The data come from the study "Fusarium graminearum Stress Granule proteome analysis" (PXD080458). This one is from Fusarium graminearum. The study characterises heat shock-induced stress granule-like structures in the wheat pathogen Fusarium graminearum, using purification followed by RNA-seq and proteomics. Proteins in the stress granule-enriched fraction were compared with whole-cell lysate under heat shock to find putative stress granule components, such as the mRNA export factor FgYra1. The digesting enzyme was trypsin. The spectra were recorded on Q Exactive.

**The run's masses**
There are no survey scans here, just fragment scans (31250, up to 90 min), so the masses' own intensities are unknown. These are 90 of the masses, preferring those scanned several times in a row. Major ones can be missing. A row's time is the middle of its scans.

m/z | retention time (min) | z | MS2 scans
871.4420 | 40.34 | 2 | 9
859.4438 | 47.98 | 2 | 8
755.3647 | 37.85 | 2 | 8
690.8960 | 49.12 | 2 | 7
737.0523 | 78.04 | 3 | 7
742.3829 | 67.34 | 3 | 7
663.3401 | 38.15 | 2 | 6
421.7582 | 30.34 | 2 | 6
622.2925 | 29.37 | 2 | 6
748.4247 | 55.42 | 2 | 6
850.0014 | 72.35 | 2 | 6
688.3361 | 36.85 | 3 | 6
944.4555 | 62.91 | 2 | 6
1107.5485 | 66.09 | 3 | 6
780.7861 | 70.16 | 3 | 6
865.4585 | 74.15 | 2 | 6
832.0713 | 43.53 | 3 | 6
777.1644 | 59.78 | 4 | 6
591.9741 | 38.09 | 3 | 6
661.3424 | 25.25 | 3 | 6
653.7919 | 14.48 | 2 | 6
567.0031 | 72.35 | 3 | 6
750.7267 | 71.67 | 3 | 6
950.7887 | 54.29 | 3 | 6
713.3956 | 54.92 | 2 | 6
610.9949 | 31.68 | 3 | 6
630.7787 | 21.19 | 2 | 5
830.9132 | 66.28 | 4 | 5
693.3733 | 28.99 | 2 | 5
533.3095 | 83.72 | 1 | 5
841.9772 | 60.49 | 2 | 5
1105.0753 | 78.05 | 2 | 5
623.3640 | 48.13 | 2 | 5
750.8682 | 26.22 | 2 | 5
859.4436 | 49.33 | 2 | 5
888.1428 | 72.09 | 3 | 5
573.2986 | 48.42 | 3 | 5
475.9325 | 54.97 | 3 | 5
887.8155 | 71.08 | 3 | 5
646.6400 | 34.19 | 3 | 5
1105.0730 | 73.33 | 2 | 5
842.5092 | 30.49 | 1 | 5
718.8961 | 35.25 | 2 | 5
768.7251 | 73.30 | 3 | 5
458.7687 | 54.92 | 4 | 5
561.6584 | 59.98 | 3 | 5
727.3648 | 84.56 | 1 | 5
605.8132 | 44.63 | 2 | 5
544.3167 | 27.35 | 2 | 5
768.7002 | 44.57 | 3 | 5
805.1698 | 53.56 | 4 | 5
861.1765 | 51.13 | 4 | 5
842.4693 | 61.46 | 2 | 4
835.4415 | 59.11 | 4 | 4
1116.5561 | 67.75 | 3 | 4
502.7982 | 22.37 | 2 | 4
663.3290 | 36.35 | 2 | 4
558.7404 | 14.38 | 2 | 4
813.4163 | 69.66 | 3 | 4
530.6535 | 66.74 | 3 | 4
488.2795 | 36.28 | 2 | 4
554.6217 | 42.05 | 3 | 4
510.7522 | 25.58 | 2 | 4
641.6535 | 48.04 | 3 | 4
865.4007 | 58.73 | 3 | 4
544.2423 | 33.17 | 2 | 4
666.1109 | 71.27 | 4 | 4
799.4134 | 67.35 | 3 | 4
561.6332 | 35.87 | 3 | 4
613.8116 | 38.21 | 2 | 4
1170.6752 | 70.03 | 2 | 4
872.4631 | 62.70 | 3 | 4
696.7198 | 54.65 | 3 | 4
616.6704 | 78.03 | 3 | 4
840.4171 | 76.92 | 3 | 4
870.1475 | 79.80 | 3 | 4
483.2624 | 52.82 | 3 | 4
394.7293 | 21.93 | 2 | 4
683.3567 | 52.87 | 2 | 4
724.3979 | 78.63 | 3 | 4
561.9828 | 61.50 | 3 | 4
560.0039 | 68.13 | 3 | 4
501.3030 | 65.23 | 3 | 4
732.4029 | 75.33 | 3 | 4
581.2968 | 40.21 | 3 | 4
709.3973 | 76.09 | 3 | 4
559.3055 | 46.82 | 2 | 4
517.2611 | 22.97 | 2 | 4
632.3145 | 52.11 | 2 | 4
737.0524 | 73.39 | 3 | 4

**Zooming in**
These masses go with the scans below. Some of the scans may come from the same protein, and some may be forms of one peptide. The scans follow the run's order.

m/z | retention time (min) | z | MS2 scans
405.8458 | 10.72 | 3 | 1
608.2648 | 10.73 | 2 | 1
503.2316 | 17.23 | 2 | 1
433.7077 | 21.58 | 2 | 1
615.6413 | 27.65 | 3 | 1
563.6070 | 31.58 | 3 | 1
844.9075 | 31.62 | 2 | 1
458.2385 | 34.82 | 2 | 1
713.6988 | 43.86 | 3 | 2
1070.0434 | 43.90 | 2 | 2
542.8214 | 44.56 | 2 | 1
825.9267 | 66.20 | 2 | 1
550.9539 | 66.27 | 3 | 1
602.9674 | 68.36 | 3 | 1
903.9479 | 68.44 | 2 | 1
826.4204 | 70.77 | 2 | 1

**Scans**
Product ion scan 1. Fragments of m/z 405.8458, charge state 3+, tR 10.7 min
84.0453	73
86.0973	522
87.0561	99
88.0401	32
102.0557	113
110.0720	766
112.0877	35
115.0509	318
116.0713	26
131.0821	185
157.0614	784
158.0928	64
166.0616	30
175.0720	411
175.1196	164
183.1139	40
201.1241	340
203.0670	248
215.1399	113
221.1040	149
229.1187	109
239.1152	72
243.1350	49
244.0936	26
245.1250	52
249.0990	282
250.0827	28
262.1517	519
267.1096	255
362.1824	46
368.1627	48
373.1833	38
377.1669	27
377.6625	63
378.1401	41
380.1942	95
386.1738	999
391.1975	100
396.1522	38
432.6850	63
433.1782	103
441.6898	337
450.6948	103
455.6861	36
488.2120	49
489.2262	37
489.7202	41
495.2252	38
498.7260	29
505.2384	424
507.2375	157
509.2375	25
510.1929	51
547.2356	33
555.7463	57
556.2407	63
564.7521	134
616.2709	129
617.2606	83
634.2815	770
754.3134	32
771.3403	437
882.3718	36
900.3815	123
Proposed peptide: SDLEHENESR (confident, 99%)
From: N-acetyltransferase domain-containing protein (FUG_LOCUS431746, A0A2H3FE47, Gibberella zeae)
Peak assignments: 175.1196 y1 +R, 262.1517 y2 +S, 391.1975 y3 +E, 505.2384 y4 +N, 634.2815 y5 +E, 771.3403 y6 +H, 386.1738 y6++, 900.3815 y7 +E, 450.6948 y7++, 507.2375 y8++ +L, 564.7521 y9++ +D, 203.0670 b2 +SD, 158.0928 y1-NH3, 245.1250 y2-NH3, 373.1833 y3-H2O, 488.2120 y4-NH3, 616.2709 y5-H2O, 617.2606 y5-NH3, 754.3134 y6-NH3, 377.1669 y6-H2O++, 377.6625 y6-NH3++, 882.3718 y7-H2O, 441.6898 y7-H2O++, 498.7260 y8-NH3++, 555.7463 y9-H2O++, 556.2407 y9-NH3++, 175.0720 a2, 201.1241 int DL-CO, 215.1399 int LE-CO, 229.1187 int DL, 239.1152 int EH-CO, 243.1350 int LE, 244.0936 int EN, 249.0990 int EH-H2O, 267.1096 int EH, 362.1824 int LEH-H2O, 378.1401 int EHE-H2O, 380.1942 int LEH, 396.1522 int EHE, 495.2252 int DLEH, 509.2375 int LEHE, 510.1929 int EHEN, 84.0453 Imm-E-H2O, 86.0973 Imm-L/I, 87.0561 Imm-N, 88.0401 Imm-D, 102.0557 Imm-E, 110.0720 Imm-H, 112.0877 Imm-R-NH3

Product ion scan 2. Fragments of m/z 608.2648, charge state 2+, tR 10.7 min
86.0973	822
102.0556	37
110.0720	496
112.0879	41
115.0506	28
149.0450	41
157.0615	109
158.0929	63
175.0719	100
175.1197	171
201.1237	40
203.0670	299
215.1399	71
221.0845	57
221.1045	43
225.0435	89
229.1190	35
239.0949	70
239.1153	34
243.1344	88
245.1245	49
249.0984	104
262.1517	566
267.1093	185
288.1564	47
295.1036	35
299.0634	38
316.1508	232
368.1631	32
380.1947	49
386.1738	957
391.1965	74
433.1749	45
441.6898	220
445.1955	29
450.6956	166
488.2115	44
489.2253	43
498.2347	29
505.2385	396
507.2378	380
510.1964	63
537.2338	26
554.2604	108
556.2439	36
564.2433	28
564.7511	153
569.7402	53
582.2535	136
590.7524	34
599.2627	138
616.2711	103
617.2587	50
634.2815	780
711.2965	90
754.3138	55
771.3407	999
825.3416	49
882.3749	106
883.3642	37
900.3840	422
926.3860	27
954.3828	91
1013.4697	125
The same neutral mass as scan 1, in a different charge state and at about the same time. Recurring here: that scan's y4, y5, y6, y6++, y7, y7++, y8++ and y9++.
Proposed peptide: SDLEHENESR (confident, 99%)
From: N-acetyltransferase domain-containing protein (FUG_LOCUS431746, A0A2H3FE47, Gibberella zeae)
Peak assignments: 175.1197 y1 +R, 262.1517 y2 +S, 391.1965 y3 +E, 505.2385 y4 +N, 634.2815 y5 +E, 771.3407 y6 +H, 386.1738 y6++, 900.3840 y7 +E, 450.6956 y7++, 1013.4697 y8 +L, 507.2378 y8++, 564.7511 y9++ +D, 203.0670 b2 +SD, 316.1508 b3 +L, 445.1955 b4 +E, 582.2535 b5 +H, 711.2965 b6 +E, 825.3416 b7 +N, 954.3828 b8 +E, 158.0929 y1-NH3, 245.1245 y2-NH3, 488.2115 y4-NH3, 616.2711 y5-H2O, 617.2587 y5-NH3, 754.3138 y6-NH3, 882.3749 y7-H2O, 883.3642 y7-NH3, 441.6898 y7-H2O++, 498.2347 y8-H2O++, 556.2439 y9-NH3++, 564.2433 b5-H2O, 175.0719 a2, 288.1564 a3, 554.2604 a5, 926.3860 a8, 599.2627 parent-H2O++, 201.1237 int DL-CO, 215.1399 int LE-CO, 229.1190 int DL, 239.1153 int EH-CO, 243.1344 int LE, 249.0984 int EH-H2O, 267.1093 int EH, 380.1947 int LEH, 510.1964 int EHEN, 86.0973 Imm-L/I, 102.0556 Imm-E, 110.0720 Imm-H, 112.0879 Imm-R-NH3

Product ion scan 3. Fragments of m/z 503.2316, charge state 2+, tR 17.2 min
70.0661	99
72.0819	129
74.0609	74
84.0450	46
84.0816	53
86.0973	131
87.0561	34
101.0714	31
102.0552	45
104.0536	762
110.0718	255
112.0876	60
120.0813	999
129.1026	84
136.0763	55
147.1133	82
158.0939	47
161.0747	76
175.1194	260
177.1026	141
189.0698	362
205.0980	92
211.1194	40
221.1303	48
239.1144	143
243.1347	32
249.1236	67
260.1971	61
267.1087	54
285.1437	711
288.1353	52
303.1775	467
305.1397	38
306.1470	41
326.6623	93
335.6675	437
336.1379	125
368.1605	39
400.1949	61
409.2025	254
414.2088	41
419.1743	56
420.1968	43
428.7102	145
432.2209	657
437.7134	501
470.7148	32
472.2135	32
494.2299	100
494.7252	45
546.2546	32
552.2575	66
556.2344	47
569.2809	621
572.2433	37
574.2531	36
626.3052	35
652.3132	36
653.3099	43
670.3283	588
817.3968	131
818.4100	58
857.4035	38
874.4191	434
Proposed peptide: MGFTHEGAR (confident, 99%)
From: N-acetyltransferase domain-containing protein (FUG_LOCUS431746, A0A2H3FE47, Gibberella zeae)
Peak assignments: 175.1194 y1 +R, 303.1775 y3 +GA, 432.2209 y4 +E, 569.2809 y5 +H, 285.1437 y5++, 670.3283 y6 +T, 335.6675 y6++, 817.3968 y7 +F, 409.2025 y7++, 874.4191 y8 +G, 437.7134 y8++, 189.0698 b2 +MG, 336.1379 b3 +F, 158.0939 y1-NH3, 414.2088 y4-H2O, 552.2575 y5-NH3, 652.3132 y6-H2O, 326.6623 y6-H2O++, 400.1949 y7-H2O++, 428.7102 y8-H2O++, 419.1743 b4-H2O, 556.2344 b5-H2O, 161.0747 a2, 494.2299 parent-H2O++, 494.7252 parent-NH3++, 177.1026 int GF-CO, 205.0980 int GF, 211.1194 int TH-CO, 221.1303 int FT-CO, 239.1144 int TH, 249.1236 int FT, 267.1087 int HE, 288.1353 int GFT-H2O, 306.1470 int GFT, 368.1605 int THE, 74.0609 Imm-T, 84.0450 Imm-E-H2O, 102.0552 Imm-E, 104.0536 Imm-M, 110.0718 Imm-H, 112.0876 Imm-R-NH3, 120.0813 Imm-F

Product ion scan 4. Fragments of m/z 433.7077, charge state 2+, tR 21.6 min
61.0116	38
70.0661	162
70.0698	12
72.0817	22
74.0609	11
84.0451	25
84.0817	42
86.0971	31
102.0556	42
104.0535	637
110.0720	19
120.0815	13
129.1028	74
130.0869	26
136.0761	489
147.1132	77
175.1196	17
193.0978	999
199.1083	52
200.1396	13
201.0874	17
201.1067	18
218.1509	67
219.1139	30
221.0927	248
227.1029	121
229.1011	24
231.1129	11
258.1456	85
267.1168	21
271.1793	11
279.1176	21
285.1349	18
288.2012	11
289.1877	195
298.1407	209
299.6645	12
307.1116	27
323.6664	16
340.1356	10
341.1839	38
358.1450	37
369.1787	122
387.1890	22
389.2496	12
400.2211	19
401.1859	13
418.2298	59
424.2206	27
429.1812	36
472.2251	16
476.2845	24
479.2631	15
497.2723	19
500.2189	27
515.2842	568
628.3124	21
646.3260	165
Proposed peptide: GYMPEAAK (confident, 99%)
From: N-acetyltransferase domain-containing protein (FUG_LOCUS431746, A0A2H3FE47, Gibberella zeae)
Peak assignments: 147.1132 y1 +K, 218.1509 y2 +A, 289.1877 y3 +A, 418.2298 y4 +E, 515.2842 y5 +P, 258.1456 y5++, 646.3260 y6 +M, 323.6664 y6++, 221.0927 b2 +GY, 129.1028 y1-H2O, 130.0869 y1-NH3, 200.1396 y2-H2O, 271.1793 y3-H2O, 400.2211 y4-H2O, 201.1067 y4-NH3++, 497.2723 y5-H2O, 628.3124 y6-H2O, 193.0978 a2, 199.1083 int PE-CO, 201.0874 int EA, 227.1029 int PE, 229.1011 int MP, 298.1407 int PEA, 340.1356 int MPE-H2O, 358.1450 int MPE, 369.1787 int PEAA, 429.1812 int MPEA, 70.0661 Imm-P, 84.0451 Imm-E-H2O, 84.0817 Imm-K-NH3, 102.0556 Imm-E, 104.0535 Imm-M, 136.0761 Imm-Y

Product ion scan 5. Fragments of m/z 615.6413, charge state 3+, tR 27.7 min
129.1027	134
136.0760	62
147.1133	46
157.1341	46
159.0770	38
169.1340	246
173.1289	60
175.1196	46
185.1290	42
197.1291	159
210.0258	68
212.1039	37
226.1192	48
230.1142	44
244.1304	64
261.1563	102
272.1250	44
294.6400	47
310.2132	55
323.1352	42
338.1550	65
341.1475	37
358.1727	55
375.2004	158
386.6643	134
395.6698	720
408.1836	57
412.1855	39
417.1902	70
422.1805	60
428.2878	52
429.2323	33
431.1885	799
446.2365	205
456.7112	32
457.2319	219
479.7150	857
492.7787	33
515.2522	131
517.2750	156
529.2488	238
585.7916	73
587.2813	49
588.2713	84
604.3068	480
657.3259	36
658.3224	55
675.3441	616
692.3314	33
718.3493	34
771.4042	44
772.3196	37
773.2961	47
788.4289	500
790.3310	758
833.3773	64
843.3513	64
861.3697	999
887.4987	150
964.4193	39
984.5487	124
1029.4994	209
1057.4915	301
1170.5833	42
Proposed peptide: RYHMSDAPVLASAANNK (confident, 99%)
From: N-acetyltransferase domain-containing protein (FUG_LOCUS431746, A0A2H3FE47, Gibberella zeae)
Peak assignments: 147.1133 y1 +K, 261.1563 y2 +N, 375.2004 y3 +N, 446.2365 y4 +A, 517.2750 y5 +A, 604.3068 y6 +S, 675.3441 y7 +A, 788.4289 y8 +L, 887.4987 y9 +V, 984.5487 y10 +P, 492.7787 y10++, 457.2319 b3 +RYH, 588.2713 b4 +M, 294.6400 b4++, 338.1550 b5++ +S, 790.3310 b6 +D, 395.6698 b6++, 861.3697 b7 +A, 431.1885 b7++, 479.7150 b8++ +P, 1057.4915 b9 +V, 529.2488 b9++, 1170.5833 b10 +L, 585.7916 b10++, 129.1027 y1-H2O, 244.1304 y2-NH3, 358.1727 y3-NH3, 587.2813 y6-NH3, 658.3224 y7-NH3, 771.4042 y8-NH3, 772.3196 b6-H2O, 386.6643 b6-H2O++, 843.3513 b7-H2O, 422.1805 b7-H2O++, 429.2323 a3, 833.3773 a7, 1029.4994 a9, 157.1341 int LA-CO, 159.0770 int AS, 169.1340 int PV-CO, 185.1290 int LA, 197.1291 int PV, 212.1039 int ASA-H2O, 230.1142 int ASA, 310.2132 int PVL, 136.0760 Imm-Y

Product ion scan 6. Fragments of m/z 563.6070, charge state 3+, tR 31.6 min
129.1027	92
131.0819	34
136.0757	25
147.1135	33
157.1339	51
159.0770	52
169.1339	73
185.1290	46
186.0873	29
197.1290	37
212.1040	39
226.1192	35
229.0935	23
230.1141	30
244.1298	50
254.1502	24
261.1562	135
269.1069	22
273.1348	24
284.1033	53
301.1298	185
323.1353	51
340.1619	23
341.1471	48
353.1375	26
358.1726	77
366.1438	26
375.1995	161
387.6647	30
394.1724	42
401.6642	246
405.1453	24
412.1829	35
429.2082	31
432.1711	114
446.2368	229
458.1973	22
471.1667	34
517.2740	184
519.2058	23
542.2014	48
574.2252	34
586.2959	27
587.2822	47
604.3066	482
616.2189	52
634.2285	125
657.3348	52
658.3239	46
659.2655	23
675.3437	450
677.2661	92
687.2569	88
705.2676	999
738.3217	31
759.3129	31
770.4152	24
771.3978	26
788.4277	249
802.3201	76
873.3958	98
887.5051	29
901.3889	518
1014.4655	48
Against scan 5, the neutral mass is about 156.10 Da lighter. Shared peaks include that scan's y2, y3, y4, y5, y6, y7, y8 and y9. Shifted by that mass, divided by the ion's charge: that scan's b3 to 301.1298 (b2 here), b4 to 432.1711 (b3 here), b6 to 634.2285 (b5 here), b7 to 705.2676 (b6 here), b7++ to 353.1375 (b6++ here).
Proposed peptide: YHMSDAPVLASAANNK (confident, 99%)
From: N-acetyltransferase domain-containing protein (FUG_LOCUS431746, A0A2H3FE47, Gibberella zeae)
Peak assignments: 147.1135 y1 +K, 261.1562 y2 +N, 131.0819 y2++, 375.1995 y3 +N, 446.2368 y4 +A, 517.2740 y5 +A, 604.3066 y6 +S, 675.3437 y7 +A, 788.4277 y8 +L, 887.5051 y9 +V, 301.1298 b2 +YH, 432.1711 b3 +M, 519.2058 b4 +S, 634.2285 b5 +D, 705.2676 b6 +A, 353.1375 b6++, 802.3201 b7 +P, 401.6642 b7++, 901.3889 b8 +V, 1014.4655 b9 +L, 129.1027 y1-H2O, 244.1298 y2-NH3, 358.1726 y3-NH3, 429.2082 y4-NH3, 586.2959 y6-H2O, 587.2822 y6-NH3, 657.3348 y7-H2O, 770.4152 y8-H2O, 771.3978 y8-NH3, 616.2189 b5-H2O, 687.2569 b6-H2O, 273.1348 a2, 873.3958 a8, 157.1339 int LA-CO, 159.0770 int AS, 169.1339 int PV-CO, 185.1290 int LA, 186.0873 int AN, 197.1290 int PV, 212.1040 int ASA-H2O, 229.0935 int NN, 230.1141 int ASA, 269.1069 int HM, 405.1453 int MSDA, 471.1667 int HMSD, 136.0757 Imm-Y

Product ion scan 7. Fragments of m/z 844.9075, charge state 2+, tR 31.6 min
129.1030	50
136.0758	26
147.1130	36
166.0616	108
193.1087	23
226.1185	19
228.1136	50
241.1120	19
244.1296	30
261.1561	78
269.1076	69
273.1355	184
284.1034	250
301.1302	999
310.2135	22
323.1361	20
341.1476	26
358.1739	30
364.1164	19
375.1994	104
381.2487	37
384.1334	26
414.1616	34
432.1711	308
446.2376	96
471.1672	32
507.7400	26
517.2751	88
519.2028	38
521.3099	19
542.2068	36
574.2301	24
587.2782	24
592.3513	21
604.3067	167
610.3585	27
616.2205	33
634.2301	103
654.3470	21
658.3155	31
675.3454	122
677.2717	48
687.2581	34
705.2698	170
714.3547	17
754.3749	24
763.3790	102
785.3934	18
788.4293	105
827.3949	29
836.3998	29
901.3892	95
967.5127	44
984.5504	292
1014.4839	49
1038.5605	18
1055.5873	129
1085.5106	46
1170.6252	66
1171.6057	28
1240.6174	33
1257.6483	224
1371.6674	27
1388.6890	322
The same neutral mass as scan 6, in a different charge state and at about the same time. Shared peaks include that scan's y1, y2, y3, y4, y5, y6, y7 and y8.
Proposed peptide: YHMSDAPVLASAANNK (confident, 99%)
From: N-acetyltransferase domain-containing protein (FUG_LOCUS431746, A0A2H3FE47, Gibberella zeae)
Peak assignments: 147.1130 y1 +K, 261.1561 y2 +N, 375.1994 y3 +N, 446.2376 y4 +A, 517.2751 y5 +A, 604.3067 y6 +S, 675.3454 y7 +A, 788.4293 y8 +L, 984.5504 y10 +PV, 1055.5873 y11 +A, 1170.6252 y12 +D, 1257.6483 y13 +S, 1388.6890 y14 +M, 763.3790 y15++ +H, 301.1302 b2 +YH, 432.1711 b3 +M, 519.2028 b4 +S, 634.2301 b5 +D, 705.2698 b6 +A, 901.3892 b8 +PV, 1014.4839 b9 +L, 507.7400 b9++, 1085.5106 b10 +A, 129.1030 y1-H2O, 244.1296 y2-NH3, 358.1739 y3-NH3, 587.2782 y6-NH3, 658.3155 y7-NH3, 1038.5605 y11-NH3, 1240.6174 y13-NH3, 1371.6674 y14-NH3, 754.3749 y15-H2O++, 414.1616 b3-H2O, 616.2205 b5-H2O, 687.2581 b6-H2O, 273.1355 a2, 677.2717 a6, 836.3998 parent-NH3++, 241.1120 int HM-CO, 269.1076 int HM, 310.2135 int PVL, 381.2487 int APVL, 471.1672 int HMSD, 136.0758 Imm-Y

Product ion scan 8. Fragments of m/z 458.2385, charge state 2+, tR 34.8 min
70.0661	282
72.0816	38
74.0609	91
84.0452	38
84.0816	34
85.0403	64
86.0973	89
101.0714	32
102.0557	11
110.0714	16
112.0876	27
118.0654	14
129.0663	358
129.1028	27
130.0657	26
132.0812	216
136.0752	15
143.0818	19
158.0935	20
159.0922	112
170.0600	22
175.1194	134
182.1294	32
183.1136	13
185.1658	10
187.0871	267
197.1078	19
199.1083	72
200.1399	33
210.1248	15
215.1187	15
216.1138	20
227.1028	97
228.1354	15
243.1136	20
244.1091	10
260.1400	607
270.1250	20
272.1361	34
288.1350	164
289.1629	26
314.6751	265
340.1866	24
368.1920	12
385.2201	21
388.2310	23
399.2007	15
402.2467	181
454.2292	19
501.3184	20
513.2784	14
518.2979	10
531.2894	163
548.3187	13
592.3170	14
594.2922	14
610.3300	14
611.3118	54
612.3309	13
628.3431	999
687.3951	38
Proposed peptide: TWPELNR (confident, 99%)
From: N-acetyltransferase domain-containing protein (FUG_LOCUS431746, A0A2H3FE47, Gibberella zeae)
Peak assignments: 175.1194 y1 +R, 289.1629 y2 +N, 402.2467 y3 +L, 531.2894 y4 +E, 628.3431 y5 +P, 314.6751 y5++, 288.1350 b2 +TW, 158.0935 y1-NH3, 272.1361 y2-NH3, 385.2201 y3-NH3, 513.2784 y4-H2O, 610.3300 y5-H2O, 611.3118 y5-NH3, 399.2007 y6-NH3++, 270.1250 b2-H2O, 74.0609 a1, 260.1400 a2, 199.1083 int PE-CO, 200.1399 int LN-CO, 227.1028 int PE, 228.1354 int LN, 340.1866 int PEL, 454.2292 int PELN, 70.0661 Imm-P, 84.0452 Imm-E-H2O, 86.0973 Imm-L/I, 102.0557 Imm-E, 112.0876 Imm-R-NH3, 159.0922 Imm-W

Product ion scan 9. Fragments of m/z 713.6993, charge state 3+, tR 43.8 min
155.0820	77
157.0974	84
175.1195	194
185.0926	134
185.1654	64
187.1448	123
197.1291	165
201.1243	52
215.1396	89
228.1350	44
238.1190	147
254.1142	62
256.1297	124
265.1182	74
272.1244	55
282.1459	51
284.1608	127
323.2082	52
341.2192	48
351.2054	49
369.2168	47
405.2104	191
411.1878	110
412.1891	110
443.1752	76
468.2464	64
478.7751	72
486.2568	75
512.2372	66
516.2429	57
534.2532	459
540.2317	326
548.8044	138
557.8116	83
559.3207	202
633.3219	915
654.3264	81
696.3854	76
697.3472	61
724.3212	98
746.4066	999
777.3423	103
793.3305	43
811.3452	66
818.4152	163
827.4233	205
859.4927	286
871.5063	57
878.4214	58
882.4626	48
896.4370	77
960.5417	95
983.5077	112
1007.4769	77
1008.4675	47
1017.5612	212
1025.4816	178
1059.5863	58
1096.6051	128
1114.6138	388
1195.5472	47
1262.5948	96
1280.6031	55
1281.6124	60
Proposed peptide: LTSPSPPSEEPGTILVETER (confident, 99%)
From: N-acetyltransferase domain-containing protein (FUG_LOCUS431746, A0A2H3FE47, Gibberella zeae)
Peak assignments: 175.1195 y1 +R, 405.2104 y3 +TE, 534.2532 y4 +E, 633.3219 y5 +V, 746.4066 y6 +L, 859.4927 y7 +I, 960.5417 y8 +T, 1017.5612 y9 +G, 1114.6138 y10 +P, 557.8116 y10++, 827.4233 y15++, 215.1396 b2 +LT, 486.2568 b5 +SPS, 896.4370 b9, 1025.4816 b10 +E, 1280.6031 b13 +PGT, 516.2429 y4-H2O, 1096.6051 y10-H2O, 548.8044 y10-H2O++, 818.4152 y15-H2O++, 197.1291 b2-H2O, 284.1608 b3-H2O, 468.2464 b5-H2O, 878.4214 b9-H2O, 1007.4769 b10-H2O, 1262.5948 b13-H2O, 187.1448 a2, 155.0820 int PG, 157.0974 int SP-CO, 185.0926 int SP, 238.1190 int PGT-H2O, 254.1142 int SPS-H2O, 256.1297 int PGT, 272.1244 int SPS, 282.1459 int PSP, 369.2168 int PGTI, 411.1878 int PPSE, 443.1752 int PSEE, 540.2317 int PPSEE, 1281.6124 b13 M+1

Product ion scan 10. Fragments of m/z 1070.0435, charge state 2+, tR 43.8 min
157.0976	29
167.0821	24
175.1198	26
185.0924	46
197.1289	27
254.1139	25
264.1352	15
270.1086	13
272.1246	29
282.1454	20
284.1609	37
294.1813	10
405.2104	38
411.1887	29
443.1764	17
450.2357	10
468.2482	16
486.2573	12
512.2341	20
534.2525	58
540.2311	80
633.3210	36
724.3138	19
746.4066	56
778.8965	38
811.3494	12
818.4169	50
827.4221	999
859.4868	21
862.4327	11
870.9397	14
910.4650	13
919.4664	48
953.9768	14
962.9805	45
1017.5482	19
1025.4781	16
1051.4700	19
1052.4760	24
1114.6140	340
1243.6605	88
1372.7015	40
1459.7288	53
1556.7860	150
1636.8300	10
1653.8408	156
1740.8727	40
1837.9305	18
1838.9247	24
Same neutral mass as scan 9, at another charge and at about the same time. Shared peaks include scan 9's y1, y3, y4, y5, y6, y7, y10 and y15++.
Proposed peptide: LTSPSPPSEEPGTILVETER (confident, 99%)
From: N-acetyltransferase domain-containing protein (FUG_LOCUS431746, A0A2H3FE47, Gibberella zeae)
Peak assignments: 175.1198 y1 +R, 405.2104 y3 +TE, 534.2525 y4 +E, 633.3210 y5 +V, 746.4066 y6 +L, 859.4868 y7 +I, 1114.6140 y10 +PGT, 1243.6605 y11 +E, 1372.7015 y12 +E, 1459.7288 y13 +S, 1556.7860 y14 +P, 778.8965 y14++, 1653.8408 y15 +P, 827.4221 y15++, 1740.8727 y16 +S, 870.9397 y16++, 1837.9305 y17 +P, 919.4664 y17++, 962.9805 y18++ +S, 486.2573 b5, 1025.4781 b10, 818.4169 y15-H2O++, 862.4327 y16-NH3++, 910.4650 y17-H2O++, 953.9768 y18-H2O++, 197.1289 b2-H2O, 284.1609 b3-H2O, 468.2482 b5-H2O, 157.0976 int SP-CO, 167.0821 int SP-H2O, 185.0924 int SP, 254.1139 int SPS-H2O, 264.1352 int PSP-H2O, 272.1246 int SPS, 282.1454 int PSP, 411.1887 int PPSE, 443.1764 int PSEE, 540.2311 int PPSEE, 1838.9247 y17 M+1

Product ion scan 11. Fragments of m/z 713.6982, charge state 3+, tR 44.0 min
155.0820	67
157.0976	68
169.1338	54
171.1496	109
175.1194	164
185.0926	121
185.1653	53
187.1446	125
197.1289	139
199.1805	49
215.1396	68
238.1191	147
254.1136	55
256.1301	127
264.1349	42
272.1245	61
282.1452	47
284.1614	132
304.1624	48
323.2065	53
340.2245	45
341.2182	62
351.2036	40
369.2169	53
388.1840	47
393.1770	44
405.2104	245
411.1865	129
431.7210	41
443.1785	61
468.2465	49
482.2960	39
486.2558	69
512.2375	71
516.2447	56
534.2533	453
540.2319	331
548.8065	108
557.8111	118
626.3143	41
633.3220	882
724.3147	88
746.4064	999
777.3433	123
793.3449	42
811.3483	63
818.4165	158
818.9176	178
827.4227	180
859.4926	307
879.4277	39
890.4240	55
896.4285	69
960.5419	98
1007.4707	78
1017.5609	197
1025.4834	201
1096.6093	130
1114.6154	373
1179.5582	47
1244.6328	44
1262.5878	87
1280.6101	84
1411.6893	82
The same neutral mass as scan 10, at another charge and at about the same time. Recurring here: that scan's y1, y3, y4, y5, y6, y7, y10 and y15++.
Proposed peptide: LTSPSPPSEEPGTILVETER (confident, 99%)
From: N-acetyltransferase domain-containing protein (FUG_LOCUS431746, A0A2H3FE47, Gibberella zeae)
Peak assignments: 175.1194 y1 +R, 304.1624 y2 +E, 405.2104 y3 +T, 534.2533 y4 +E, 633.3220 y5 +V, 746.4064 y6 +L, 859.4926 y7 +I, 960.5419 y8 +T, 1017.5609 y9 +G, 1114.6154 y10 +P, 557.8111 y10++, 827.4227 y15++, 215.1396 b2 +LT, 486.2558 b5 +SPS, 1025.4834 b10, 1179.5582 b12 +PG, 1280.6101 b13 +T, 388.1840 y3-NH3, 516.2447 y4-H2O, 1096.6093 y10-H2O, 548.8065 y10-H2O++, 818.4165 y15-H2O++, 197.1289 b2-H2O, 284.1614 b3-H2O, 468.2465 b5-H2O, 1007.4707 b10-H2O, 1262.5878 b13-H2O, 187.1446 a2, 155.0820 int PG, 157.0976 int SP-CO, 185.0926 int SP, 238.1191 int PGT-H2O, 254.1136 int SPS-H2O, 256.1301 int PGT, 264.1349 int PSP-H2O, 272.1245 int SPS, 282.1452 int PSP, 369.2169 int PGTI, 411.1865 int PPSE, 443.1785 int PSEE, 482.2960 int PGTIL, 540.2319 int PPSEE, 818.9176 y15-H2O++ M+1

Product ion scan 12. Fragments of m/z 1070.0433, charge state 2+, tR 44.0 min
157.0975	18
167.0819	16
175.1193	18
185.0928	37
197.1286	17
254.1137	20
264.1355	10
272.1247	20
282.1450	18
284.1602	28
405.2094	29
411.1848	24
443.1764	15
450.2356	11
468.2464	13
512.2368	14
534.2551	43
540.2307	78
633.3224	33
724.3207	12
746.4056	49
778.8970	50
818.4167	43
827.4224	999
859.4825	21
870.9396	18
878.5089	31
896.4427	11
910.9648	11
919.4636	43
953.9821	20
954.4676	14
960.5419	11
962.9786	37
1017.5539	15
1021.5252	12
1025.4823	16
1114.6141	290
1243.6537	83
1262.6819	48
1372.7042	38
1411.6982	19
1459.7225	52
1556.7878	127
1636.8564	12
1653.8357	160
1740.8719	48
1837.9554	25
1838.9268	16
The same precursor as scan 10 and at about the same time. Shared peaks include scan 10's y14, y14++, y15, y15++, y16, y16++, y17++ and y18++.
Proposed peptide: LTSPSPPSEEPGTILVETER (confident, 99%)
From: N-acetyltransferase domain-containing protein (FUG_LOCUS431746, A0A2H3FE47, Gibberella zeae)
Peak assignments: 175.1193 y1 +R, 405.2094 y3 +TE, 534.2551 y4 +E, 633.3224 y5 +V, 746.4056 y6 +L, 859.4825 y7 +I, 960.5419 y8 +T, 1017.5539 y9 +G, 1114.6141 y10 +P, 1243.6537 y11 +E, 1372.7042 y12 +E, 1459.7225 y13 +S, 1556.7878 y14 +P, 778.8970 y14++, 1653.8357 y15 +P, 827.4224 y15++, 1740.8719 y16 +S, 870.9396 y16++, 919.4636 y17++ +P, 962.9786 y18++ +S, 896.4427 b9, 1025.4823 b10 +E, 818.4167 y15-H2O++, 953.9821 y18-H2O++, 954.4676 y18-NH3++, 197.1286 b2-H2O, 284.1602 b3-H2O, 468.2464 b5-H2O, 157.0975 int SP-CO, 167.0819 int SP-H2O, 185.0928 int SP, 254.1137 int SPS-H2O, 264.1355 int PSP-H2O, 272.1247 int SPS, 282.1450 int PSP, 443.1764 int PSEE, 540.2307 int PPSEE

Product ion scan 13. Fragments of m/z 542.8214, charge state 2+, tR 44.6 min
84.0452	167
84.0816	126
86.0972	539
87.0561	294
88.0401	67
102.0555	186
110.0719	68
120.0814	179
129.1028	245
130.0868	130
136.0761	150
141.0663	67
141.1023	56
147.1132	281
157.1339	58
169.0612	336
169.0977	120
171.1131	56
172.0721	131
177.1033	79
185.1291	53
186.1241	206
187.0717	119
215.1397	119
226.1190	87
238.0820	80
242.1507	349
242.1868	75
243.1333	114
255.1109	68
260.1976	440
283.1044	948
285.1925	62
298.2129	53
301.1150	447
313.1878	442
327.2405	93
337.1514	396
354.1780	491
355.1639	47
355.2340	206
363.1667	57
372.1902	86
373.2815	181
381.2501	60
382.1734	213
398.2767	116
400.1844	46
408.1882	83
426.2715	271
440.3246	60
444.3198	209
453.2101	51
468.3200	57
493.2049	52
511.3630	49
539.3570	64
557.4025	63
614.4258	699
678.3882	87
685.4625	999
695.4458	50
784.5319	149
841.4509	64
Proposed peptide: EGNVAGLAILK (confident, 99%)
From: N-acetyltransferase domain-containing protein (FUG_LOCUS431746, A0A2H3FE47, Gibberella zeae)
Peak assignments: 147.1132 y1 +K, 260.1976 y2 +L, 373.2815 y3 +I, 444.3198 y4 +A, 557.4025 y5 +L, 614.4258 y6 +G, 685.4625 y7 +A, 784.5319 y8 +V, 187.0717 b2 +EG, 301.1150 b3 +N, 400.1844 b4 +V, 129.1028 y1-H2O, 130.0868 y1-NH3, 242.1868 y2-H2O, 169.0612 b2-H2O, 283.1044 b3-H2O, 382.1734 b4-H2O, 453.2101 b5-H2O, 102.0555 a1, 372.1902 a4, 157.1339 int LA-CO, 171.1131 int VA, 172.0721 int GN, 185.1291 int LA, 242.1507 int AGL, 298.2129 int LAI, 313.1878 int AGLA, 355.2340 int GLAI, 84.0452 Imm-E-H2O, 84.0816 Imm-K-NH3, 86.0972 Imm-L/I, 87.0561 Imm-N

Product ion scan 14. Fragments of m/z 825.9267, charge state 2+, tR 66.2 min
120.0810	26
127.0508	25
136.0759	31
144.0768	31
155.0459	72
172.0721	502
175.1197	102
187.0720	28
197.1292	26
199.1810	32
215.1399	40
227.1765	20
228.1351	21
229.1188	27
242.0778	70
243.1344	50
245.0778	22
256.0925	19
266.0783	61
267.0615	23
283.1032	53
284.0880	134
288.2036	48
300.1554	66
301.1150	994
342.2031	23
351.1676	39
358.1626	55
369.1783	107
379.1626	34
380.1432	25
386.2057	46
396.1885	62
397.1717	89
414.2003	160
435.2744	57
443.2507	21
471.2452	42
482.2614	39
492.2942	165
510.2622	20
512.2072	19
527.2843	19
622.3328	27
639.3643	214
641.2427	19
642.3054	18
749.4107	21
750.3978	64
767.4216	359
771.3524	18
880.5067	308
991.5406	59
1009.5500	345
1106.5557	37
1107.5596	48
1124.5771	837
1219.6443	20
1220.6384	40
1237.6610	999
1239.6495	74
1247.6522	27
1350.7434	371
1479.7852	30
Proposed peptide: NGEILDEIQFGFLR (confident, 99%)
From: N-acetyltransferase domain-containing protein (FUG_LOCUS431746, A0A2H3FE47, Gibberella zeae)
Peak assignments: 175.1197 y1 +R, 288.2036 y2 +L, 435.2744 y3 +F, 492.2942 y4 +G, 639.3643 y5 +F, 767.4216 y6 +Q, 880.5067 y7 +I, 1009.5500 y8 +E, 1124.5771 y9 +D, 1237.6610 y10 +L, 1350.7434 y11 +I, 1479.7852 y12 +E, 172.0721 b2 +NG, 301.1150 b3 +E, 414.2003 b4 +I, 527.2843 b5 +L, 642.3054 b6 +D, 771.3524 b7 +E, 622.3328 y5-NH3, 750.3978 y6-NH3, 991.5406 y8-H2O, 1106.5557 y9-H2O, 1107.5596 y9-NH3, 1219.6443 y10-H2O, 1220.6384 y10-NH3, 155.0459 b2-NH3, 283.1032 b3-H2O, 284.0880 b3-NH3, 396.1885 b4-H2O, 397.1717 b4-NH3, 510.2622 b5-NH3, 144.0768 a2, 386.2057 a4, 187.0720 int GE, 199.1810 int IL-CO, 215.1399 int EI-CO, 227.1765 int IL, 229.1188 int LD, 243.1344 int EI, 245.0778 int DE, 300.1554 int GEI, 342.2031 int ILD, 358.1626 int LDE, 471.2452 int EILD, 120.0810 Imm-F

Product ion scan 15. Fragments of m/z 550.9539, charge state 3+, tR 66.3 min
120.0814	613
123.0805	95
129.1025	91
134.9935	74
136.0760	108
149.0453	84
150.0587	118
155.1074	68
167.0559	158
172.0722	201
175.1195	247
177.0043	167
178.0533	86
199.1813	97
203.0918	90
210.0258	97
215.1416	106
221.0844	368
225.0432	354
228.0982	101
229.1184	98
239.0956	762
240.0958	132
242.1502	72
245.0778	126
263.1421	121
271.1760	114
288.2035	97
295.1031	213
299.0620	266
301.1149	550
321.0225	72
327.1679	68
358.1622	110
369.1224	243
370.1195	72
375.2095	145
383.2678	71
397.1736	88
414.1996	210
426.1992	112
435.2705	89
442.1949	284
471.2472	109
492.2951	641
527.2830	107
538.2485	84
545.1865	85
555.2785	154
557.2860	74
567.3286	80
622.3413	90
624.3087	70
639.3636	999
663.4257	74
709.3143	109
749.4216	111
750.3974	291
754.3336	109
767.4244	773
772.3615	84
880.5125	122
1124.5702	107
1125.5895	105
Same neutral mass as scan 14, at another charge and at about the same time. The peaks in common include that scan's y1, y2, y3, y4, y5, y6, y7 and y9.
Proposed peptide: NGEILDEIQFGFLR (confident, 99%)
From: N-acetyltransferase domain-containing protein (FUG_LOCUS431746, A0A2H3FE47, Gibberella zeae)
Peak assignments: 175.1195 y1 +R, 288.2035 y2 +L, 435.2705 y3 +F, 492.2951 y4 +G, 639.3636 y5 +F, 767.4244 y6 +Q, 880.5125 y7 +I, 1124.5702 y9 +DE, 172.0722 b2 +NG, 301.1149 b3 +E, 414.1996 b4 +I, 527.2830 b5 +L, 271.1760 y2-NH3, 622.3413 y5-NH3, 750.3974 y6-NH3, 397.1736 b4-NH3, 754.3336 b7-NH3, 229.1184 int LD, 242.1502 int IQ, 245.0778 int DE, 358.1622 int LDE, 471.2472 int EILD, 120.0814 Imm-F

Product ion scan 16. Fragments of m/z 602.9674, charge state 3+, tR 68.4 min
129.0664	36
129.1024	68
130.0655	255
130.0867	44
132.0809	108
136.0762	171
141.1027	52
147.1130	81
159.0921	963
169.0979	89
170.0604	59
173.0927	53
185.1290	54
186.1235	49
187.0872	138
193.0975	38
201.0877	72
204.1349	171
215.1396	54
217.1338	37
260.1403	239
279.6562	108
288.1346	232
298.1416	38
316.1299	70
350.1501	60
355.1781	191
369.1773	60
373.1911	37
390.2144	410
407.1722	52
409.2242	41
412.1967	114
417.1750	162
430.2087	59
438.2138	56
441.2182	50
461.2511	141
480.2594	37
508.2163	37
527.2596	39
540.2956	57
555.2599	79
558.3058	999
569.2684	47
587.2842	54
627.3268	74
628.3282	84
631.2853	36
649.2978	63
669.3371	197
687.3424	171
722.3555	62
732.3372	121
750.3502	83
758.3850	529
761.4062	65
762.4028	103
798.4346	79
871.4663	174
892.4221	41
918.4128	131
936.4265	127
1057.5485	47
Proposed peptide: TWEIGYWLAEPAWGK (confident, 99%)
From: N-acetyltransferase domain-containing protein (FUG_LOCUS431746, A0A2H3FE47, Gibberella zeae)
Peak assignments: 147.1130 y1 +K, 204.1349 y2 +G, 390.2144 y3 +W, 461.2511 y4 +A, 558.3058 y5 +P, 279.6562 y5++, 687.3424 y6 +E, 758.3850 y7 +A, 871.4663 y8 +L, 1057.5485 y9 +W, 288.1346 b2 +TW, 417.1750 b3 +E, 587.2842 b5 +IG, 750.3502 b6 +Y, 936.4265 b7 +W, 129.1024 y1-H2O, 130.0867 y1-NH3, 186.1235 y2-H2O, 373.1911 y3-NH3, 669.3371 y6-H2O, 569.2684 b5-H2O, 732.3372 b6-H2O, 918.4128 b7-H2O, 260.1403 a2, 722.3555 a6, 141.1027 int PA-CO, 169.0979 int PA, 173.0927 int AE-CO, 185.1290 int LA, 201.0877 int AE, 298.1416 int AEP, 316.1299 int WE, 350.1501 int YW, 355.1781 int PAW, 369.1773 int AEPA, 407.1722 int GYW, 412.1967 int PAWG, 136.0762 Imm-Y, 159.0921 Imm-W

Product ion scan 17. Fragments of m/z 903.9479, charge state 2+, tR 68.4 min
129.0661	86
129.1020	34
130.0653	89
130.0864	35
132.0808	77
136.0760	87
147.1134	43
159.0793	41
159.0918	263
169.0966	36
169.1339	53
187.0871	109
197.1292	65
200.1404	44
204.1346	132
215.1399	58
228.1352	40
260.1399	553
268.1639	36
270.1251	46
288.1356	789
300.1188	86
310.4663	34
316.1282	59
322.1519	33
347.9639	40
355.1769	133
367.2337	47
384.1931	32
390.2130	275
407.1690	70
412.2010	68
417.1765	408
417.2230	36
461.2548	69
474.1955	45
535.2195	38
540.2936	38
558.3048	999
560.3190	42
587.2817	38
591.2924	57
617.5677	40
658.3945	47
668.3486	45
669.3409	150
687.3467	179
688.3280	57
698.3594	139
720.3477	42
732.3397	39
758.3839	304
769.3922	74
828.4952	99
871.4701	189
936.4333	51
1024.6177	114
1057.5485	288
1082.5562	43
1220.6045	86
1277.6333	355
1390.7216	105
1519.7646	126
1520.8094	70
Same neutral mass as scan 16, in a different charge state and at about the same time. Shared peaks include that scan's y2, y3, y4, y5, y6, y7, y8 and y9.
Proposed peptide: TWEIGYWLAEPAWGK (confident, 99%)
From: N-acetyltransferase domain-containing protein (FUG_LOCUS431746, A0A2H3FE47, Gibberella zeae)
Peak assignments: 147.1134 y1 +K, 204.1346 y2 +G, 390.2130 y3 +W, 461.2548 y4 +A, 558.3048 y5 +P, 687.3467 y6 +E, 758.3839 y7 +A, 871.4701 y8 +L, 1057.5485 y9 +W, 1220.6045 y10 +Y, 1277.6333 y11 +G, 1390.7216 y12 +I, 1519.7646 y13 +E, 288.1356 b2 +TW, 417.1765 b3 +E, 587.2817 b5 +IG, 936.4333 b7 +YW, 129.1020 y1-H2O, 130.0864 y1-NH3, 669.3409 y6-H2O, 270.1251 b2-H2O, 732.3397 b6-H2O, 260.1399 a2, 169.0966 int PA, 316.1282 int WE, 355.1769 int PAW, 407.1690 int GYW, 412.2010 int PAWG, 136.0760 Imm-Y, 159.0918 Imm-W

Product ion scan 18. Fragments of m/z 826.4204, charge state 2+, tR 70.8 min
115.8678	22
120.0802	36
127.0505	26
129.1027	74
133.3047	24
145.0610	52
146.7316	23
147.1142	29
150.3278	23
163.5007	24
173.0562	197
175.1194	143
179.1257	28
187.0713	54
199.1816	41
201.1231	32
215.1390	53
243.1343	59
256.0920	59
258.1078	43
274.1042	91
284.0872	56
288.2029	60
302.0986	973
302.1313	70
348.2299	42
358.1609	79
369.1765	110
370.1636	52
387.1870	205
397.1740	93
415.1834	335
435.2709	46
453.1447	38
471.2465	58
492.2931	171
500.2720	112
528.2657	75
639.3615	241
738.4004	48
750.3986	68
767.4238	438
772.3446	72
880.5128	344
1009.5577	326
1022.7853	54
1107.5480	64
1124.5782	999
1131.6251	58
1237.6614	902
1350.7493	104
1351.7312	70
Against scan 15, the neutral mass is about 0.99 Da heavier. Recurring here: that scan's y1, y2, y3, y4, y5, y6, y7 and y9. Shifted by that mass: scan 15's b2 to 173.0562, b3 to 302.0986, b4 to 415.1834, b5 to 528.2657.
Proposed peptide: N(deam)GEILDEIQFGFLR (confident, 98%)
From: N-acetyltransferase domain-containing protein (FUG_LOCUS431746, A0A2H3FE47, Gibberella zeae)
Peak assignments: 175.1194 y1 +R, 288.2029 y2 +L, 435.2709 y3 +F, 492.2931 y4 +G, 639.3615 y5 +F, 767.4238 y6 +Q, 880.5128 y7 +I, 1009.5577 y8 +E, 1124.5782 y9 +D, 1237.6614 y10 +L, 1350.7493 y11 +I, 173.0562 b2 +N(deam)G, 302.0986 b3 +E, 415.1834 b4 +I, 528.2657 b5 +L, 772.3446 b7 +DE, 750.3986 y6-NH3, 1107.5480 y9-NH3, 284.0872 b3-H2O, 397.1740 b4-H2O, 145.0610 a2, 274.1042 a3, 387.1870 a4, 500.2720 a5, 187.0713 int GE, 215.1390 int EI-CO, 243.1343 int EI, 358.1609 int LDE, 471.2465 int EILD, 120.0802 Imm-F

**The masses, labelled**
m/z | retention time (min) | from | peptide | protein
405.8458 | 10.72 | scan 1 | SDLEHENESR | N-acetyltransferase domain-containing protein (A0A2H3FE47)
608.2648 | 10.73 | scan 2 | SDLEHENESR | N-acetyltransferase domain-containing protein (A0A2H3FE47)
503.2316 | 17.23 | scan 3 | MGFTHEGAR | N-acetyltransferase domain-containing protein (A0A2H3FE47)
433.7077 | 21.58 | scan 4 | GYMPEAAK | N-acetyltransferase domain-containing protein (A0A2H3FE47)
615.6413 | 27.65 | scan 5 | RYHMSDAPVLASAANNK | N-acetyltransferase domain-containing protein (A0A2H3FE47)
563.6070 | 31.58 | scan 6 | YHMSDAPVLASAANNK | N-acetyltransferase domain-containing protein (A0A2H3FE47)
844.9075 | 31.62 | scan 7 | YHMSDAPVLASAANNK | N-acetyltransferase domain-containing protein (A0A2H3FE47)
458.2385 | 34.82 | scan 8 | TWPELNR | N-acetyltransferase domain-containing protein (A0A2H3FE47)
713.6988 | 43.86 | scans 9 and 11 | LTSPSPPSEEPGTILVETER | N-acetyltransferase domain-containing protein (A0A2H3FE47)
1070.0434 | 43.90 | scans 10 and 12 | LTSPSPPSEEPGTILVETER | N-acetyltransferase domain-containing protein (A0A2H3FE47)
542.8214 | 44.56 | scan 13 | EGNVAGLAILK | N-acetyltransferase domain-containing protein (A0A2H3FE47)
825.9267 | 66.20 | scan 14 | NGEILDEIQFGFLR | N-acetyltransferase domain-containing protein (A0A2H3FE47)
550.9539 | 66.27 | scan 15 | NGEILDEIQFGFLR | N-acetyltransferase domain-containing protein (A0A2H3FE47)
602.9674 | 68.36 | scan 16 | TWEIGYWLAEPAWGK | N-acetyltransferase domain-containing protein (A0A2H3FE47)
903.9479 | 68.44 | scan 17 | TWEIGYWLAEPAWGK | N-acetyltransferase domain-containing protein (A0A2H3FE47)
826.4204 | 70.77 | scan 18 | N(deam)GEILDEIQFGFLR | N-acetyltransferase domain-containing protein (A0A2H3FE47)

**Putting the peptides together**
- Scans 1, 2, 3, 4, 5, 6, 7, 8, 9, 10, 11, 12, 13, 14, 15, 16, 17 and 18: 10 peptides of N-acetyltransferase domain-containing protein (FUG_LOCUS431746, A0A2H3FE47, Gibberella zeae). These scans cover residues 7-26, 31-47, 120-142, 151-157, 164-174, 176-184 and 191-214 of its 214 residues.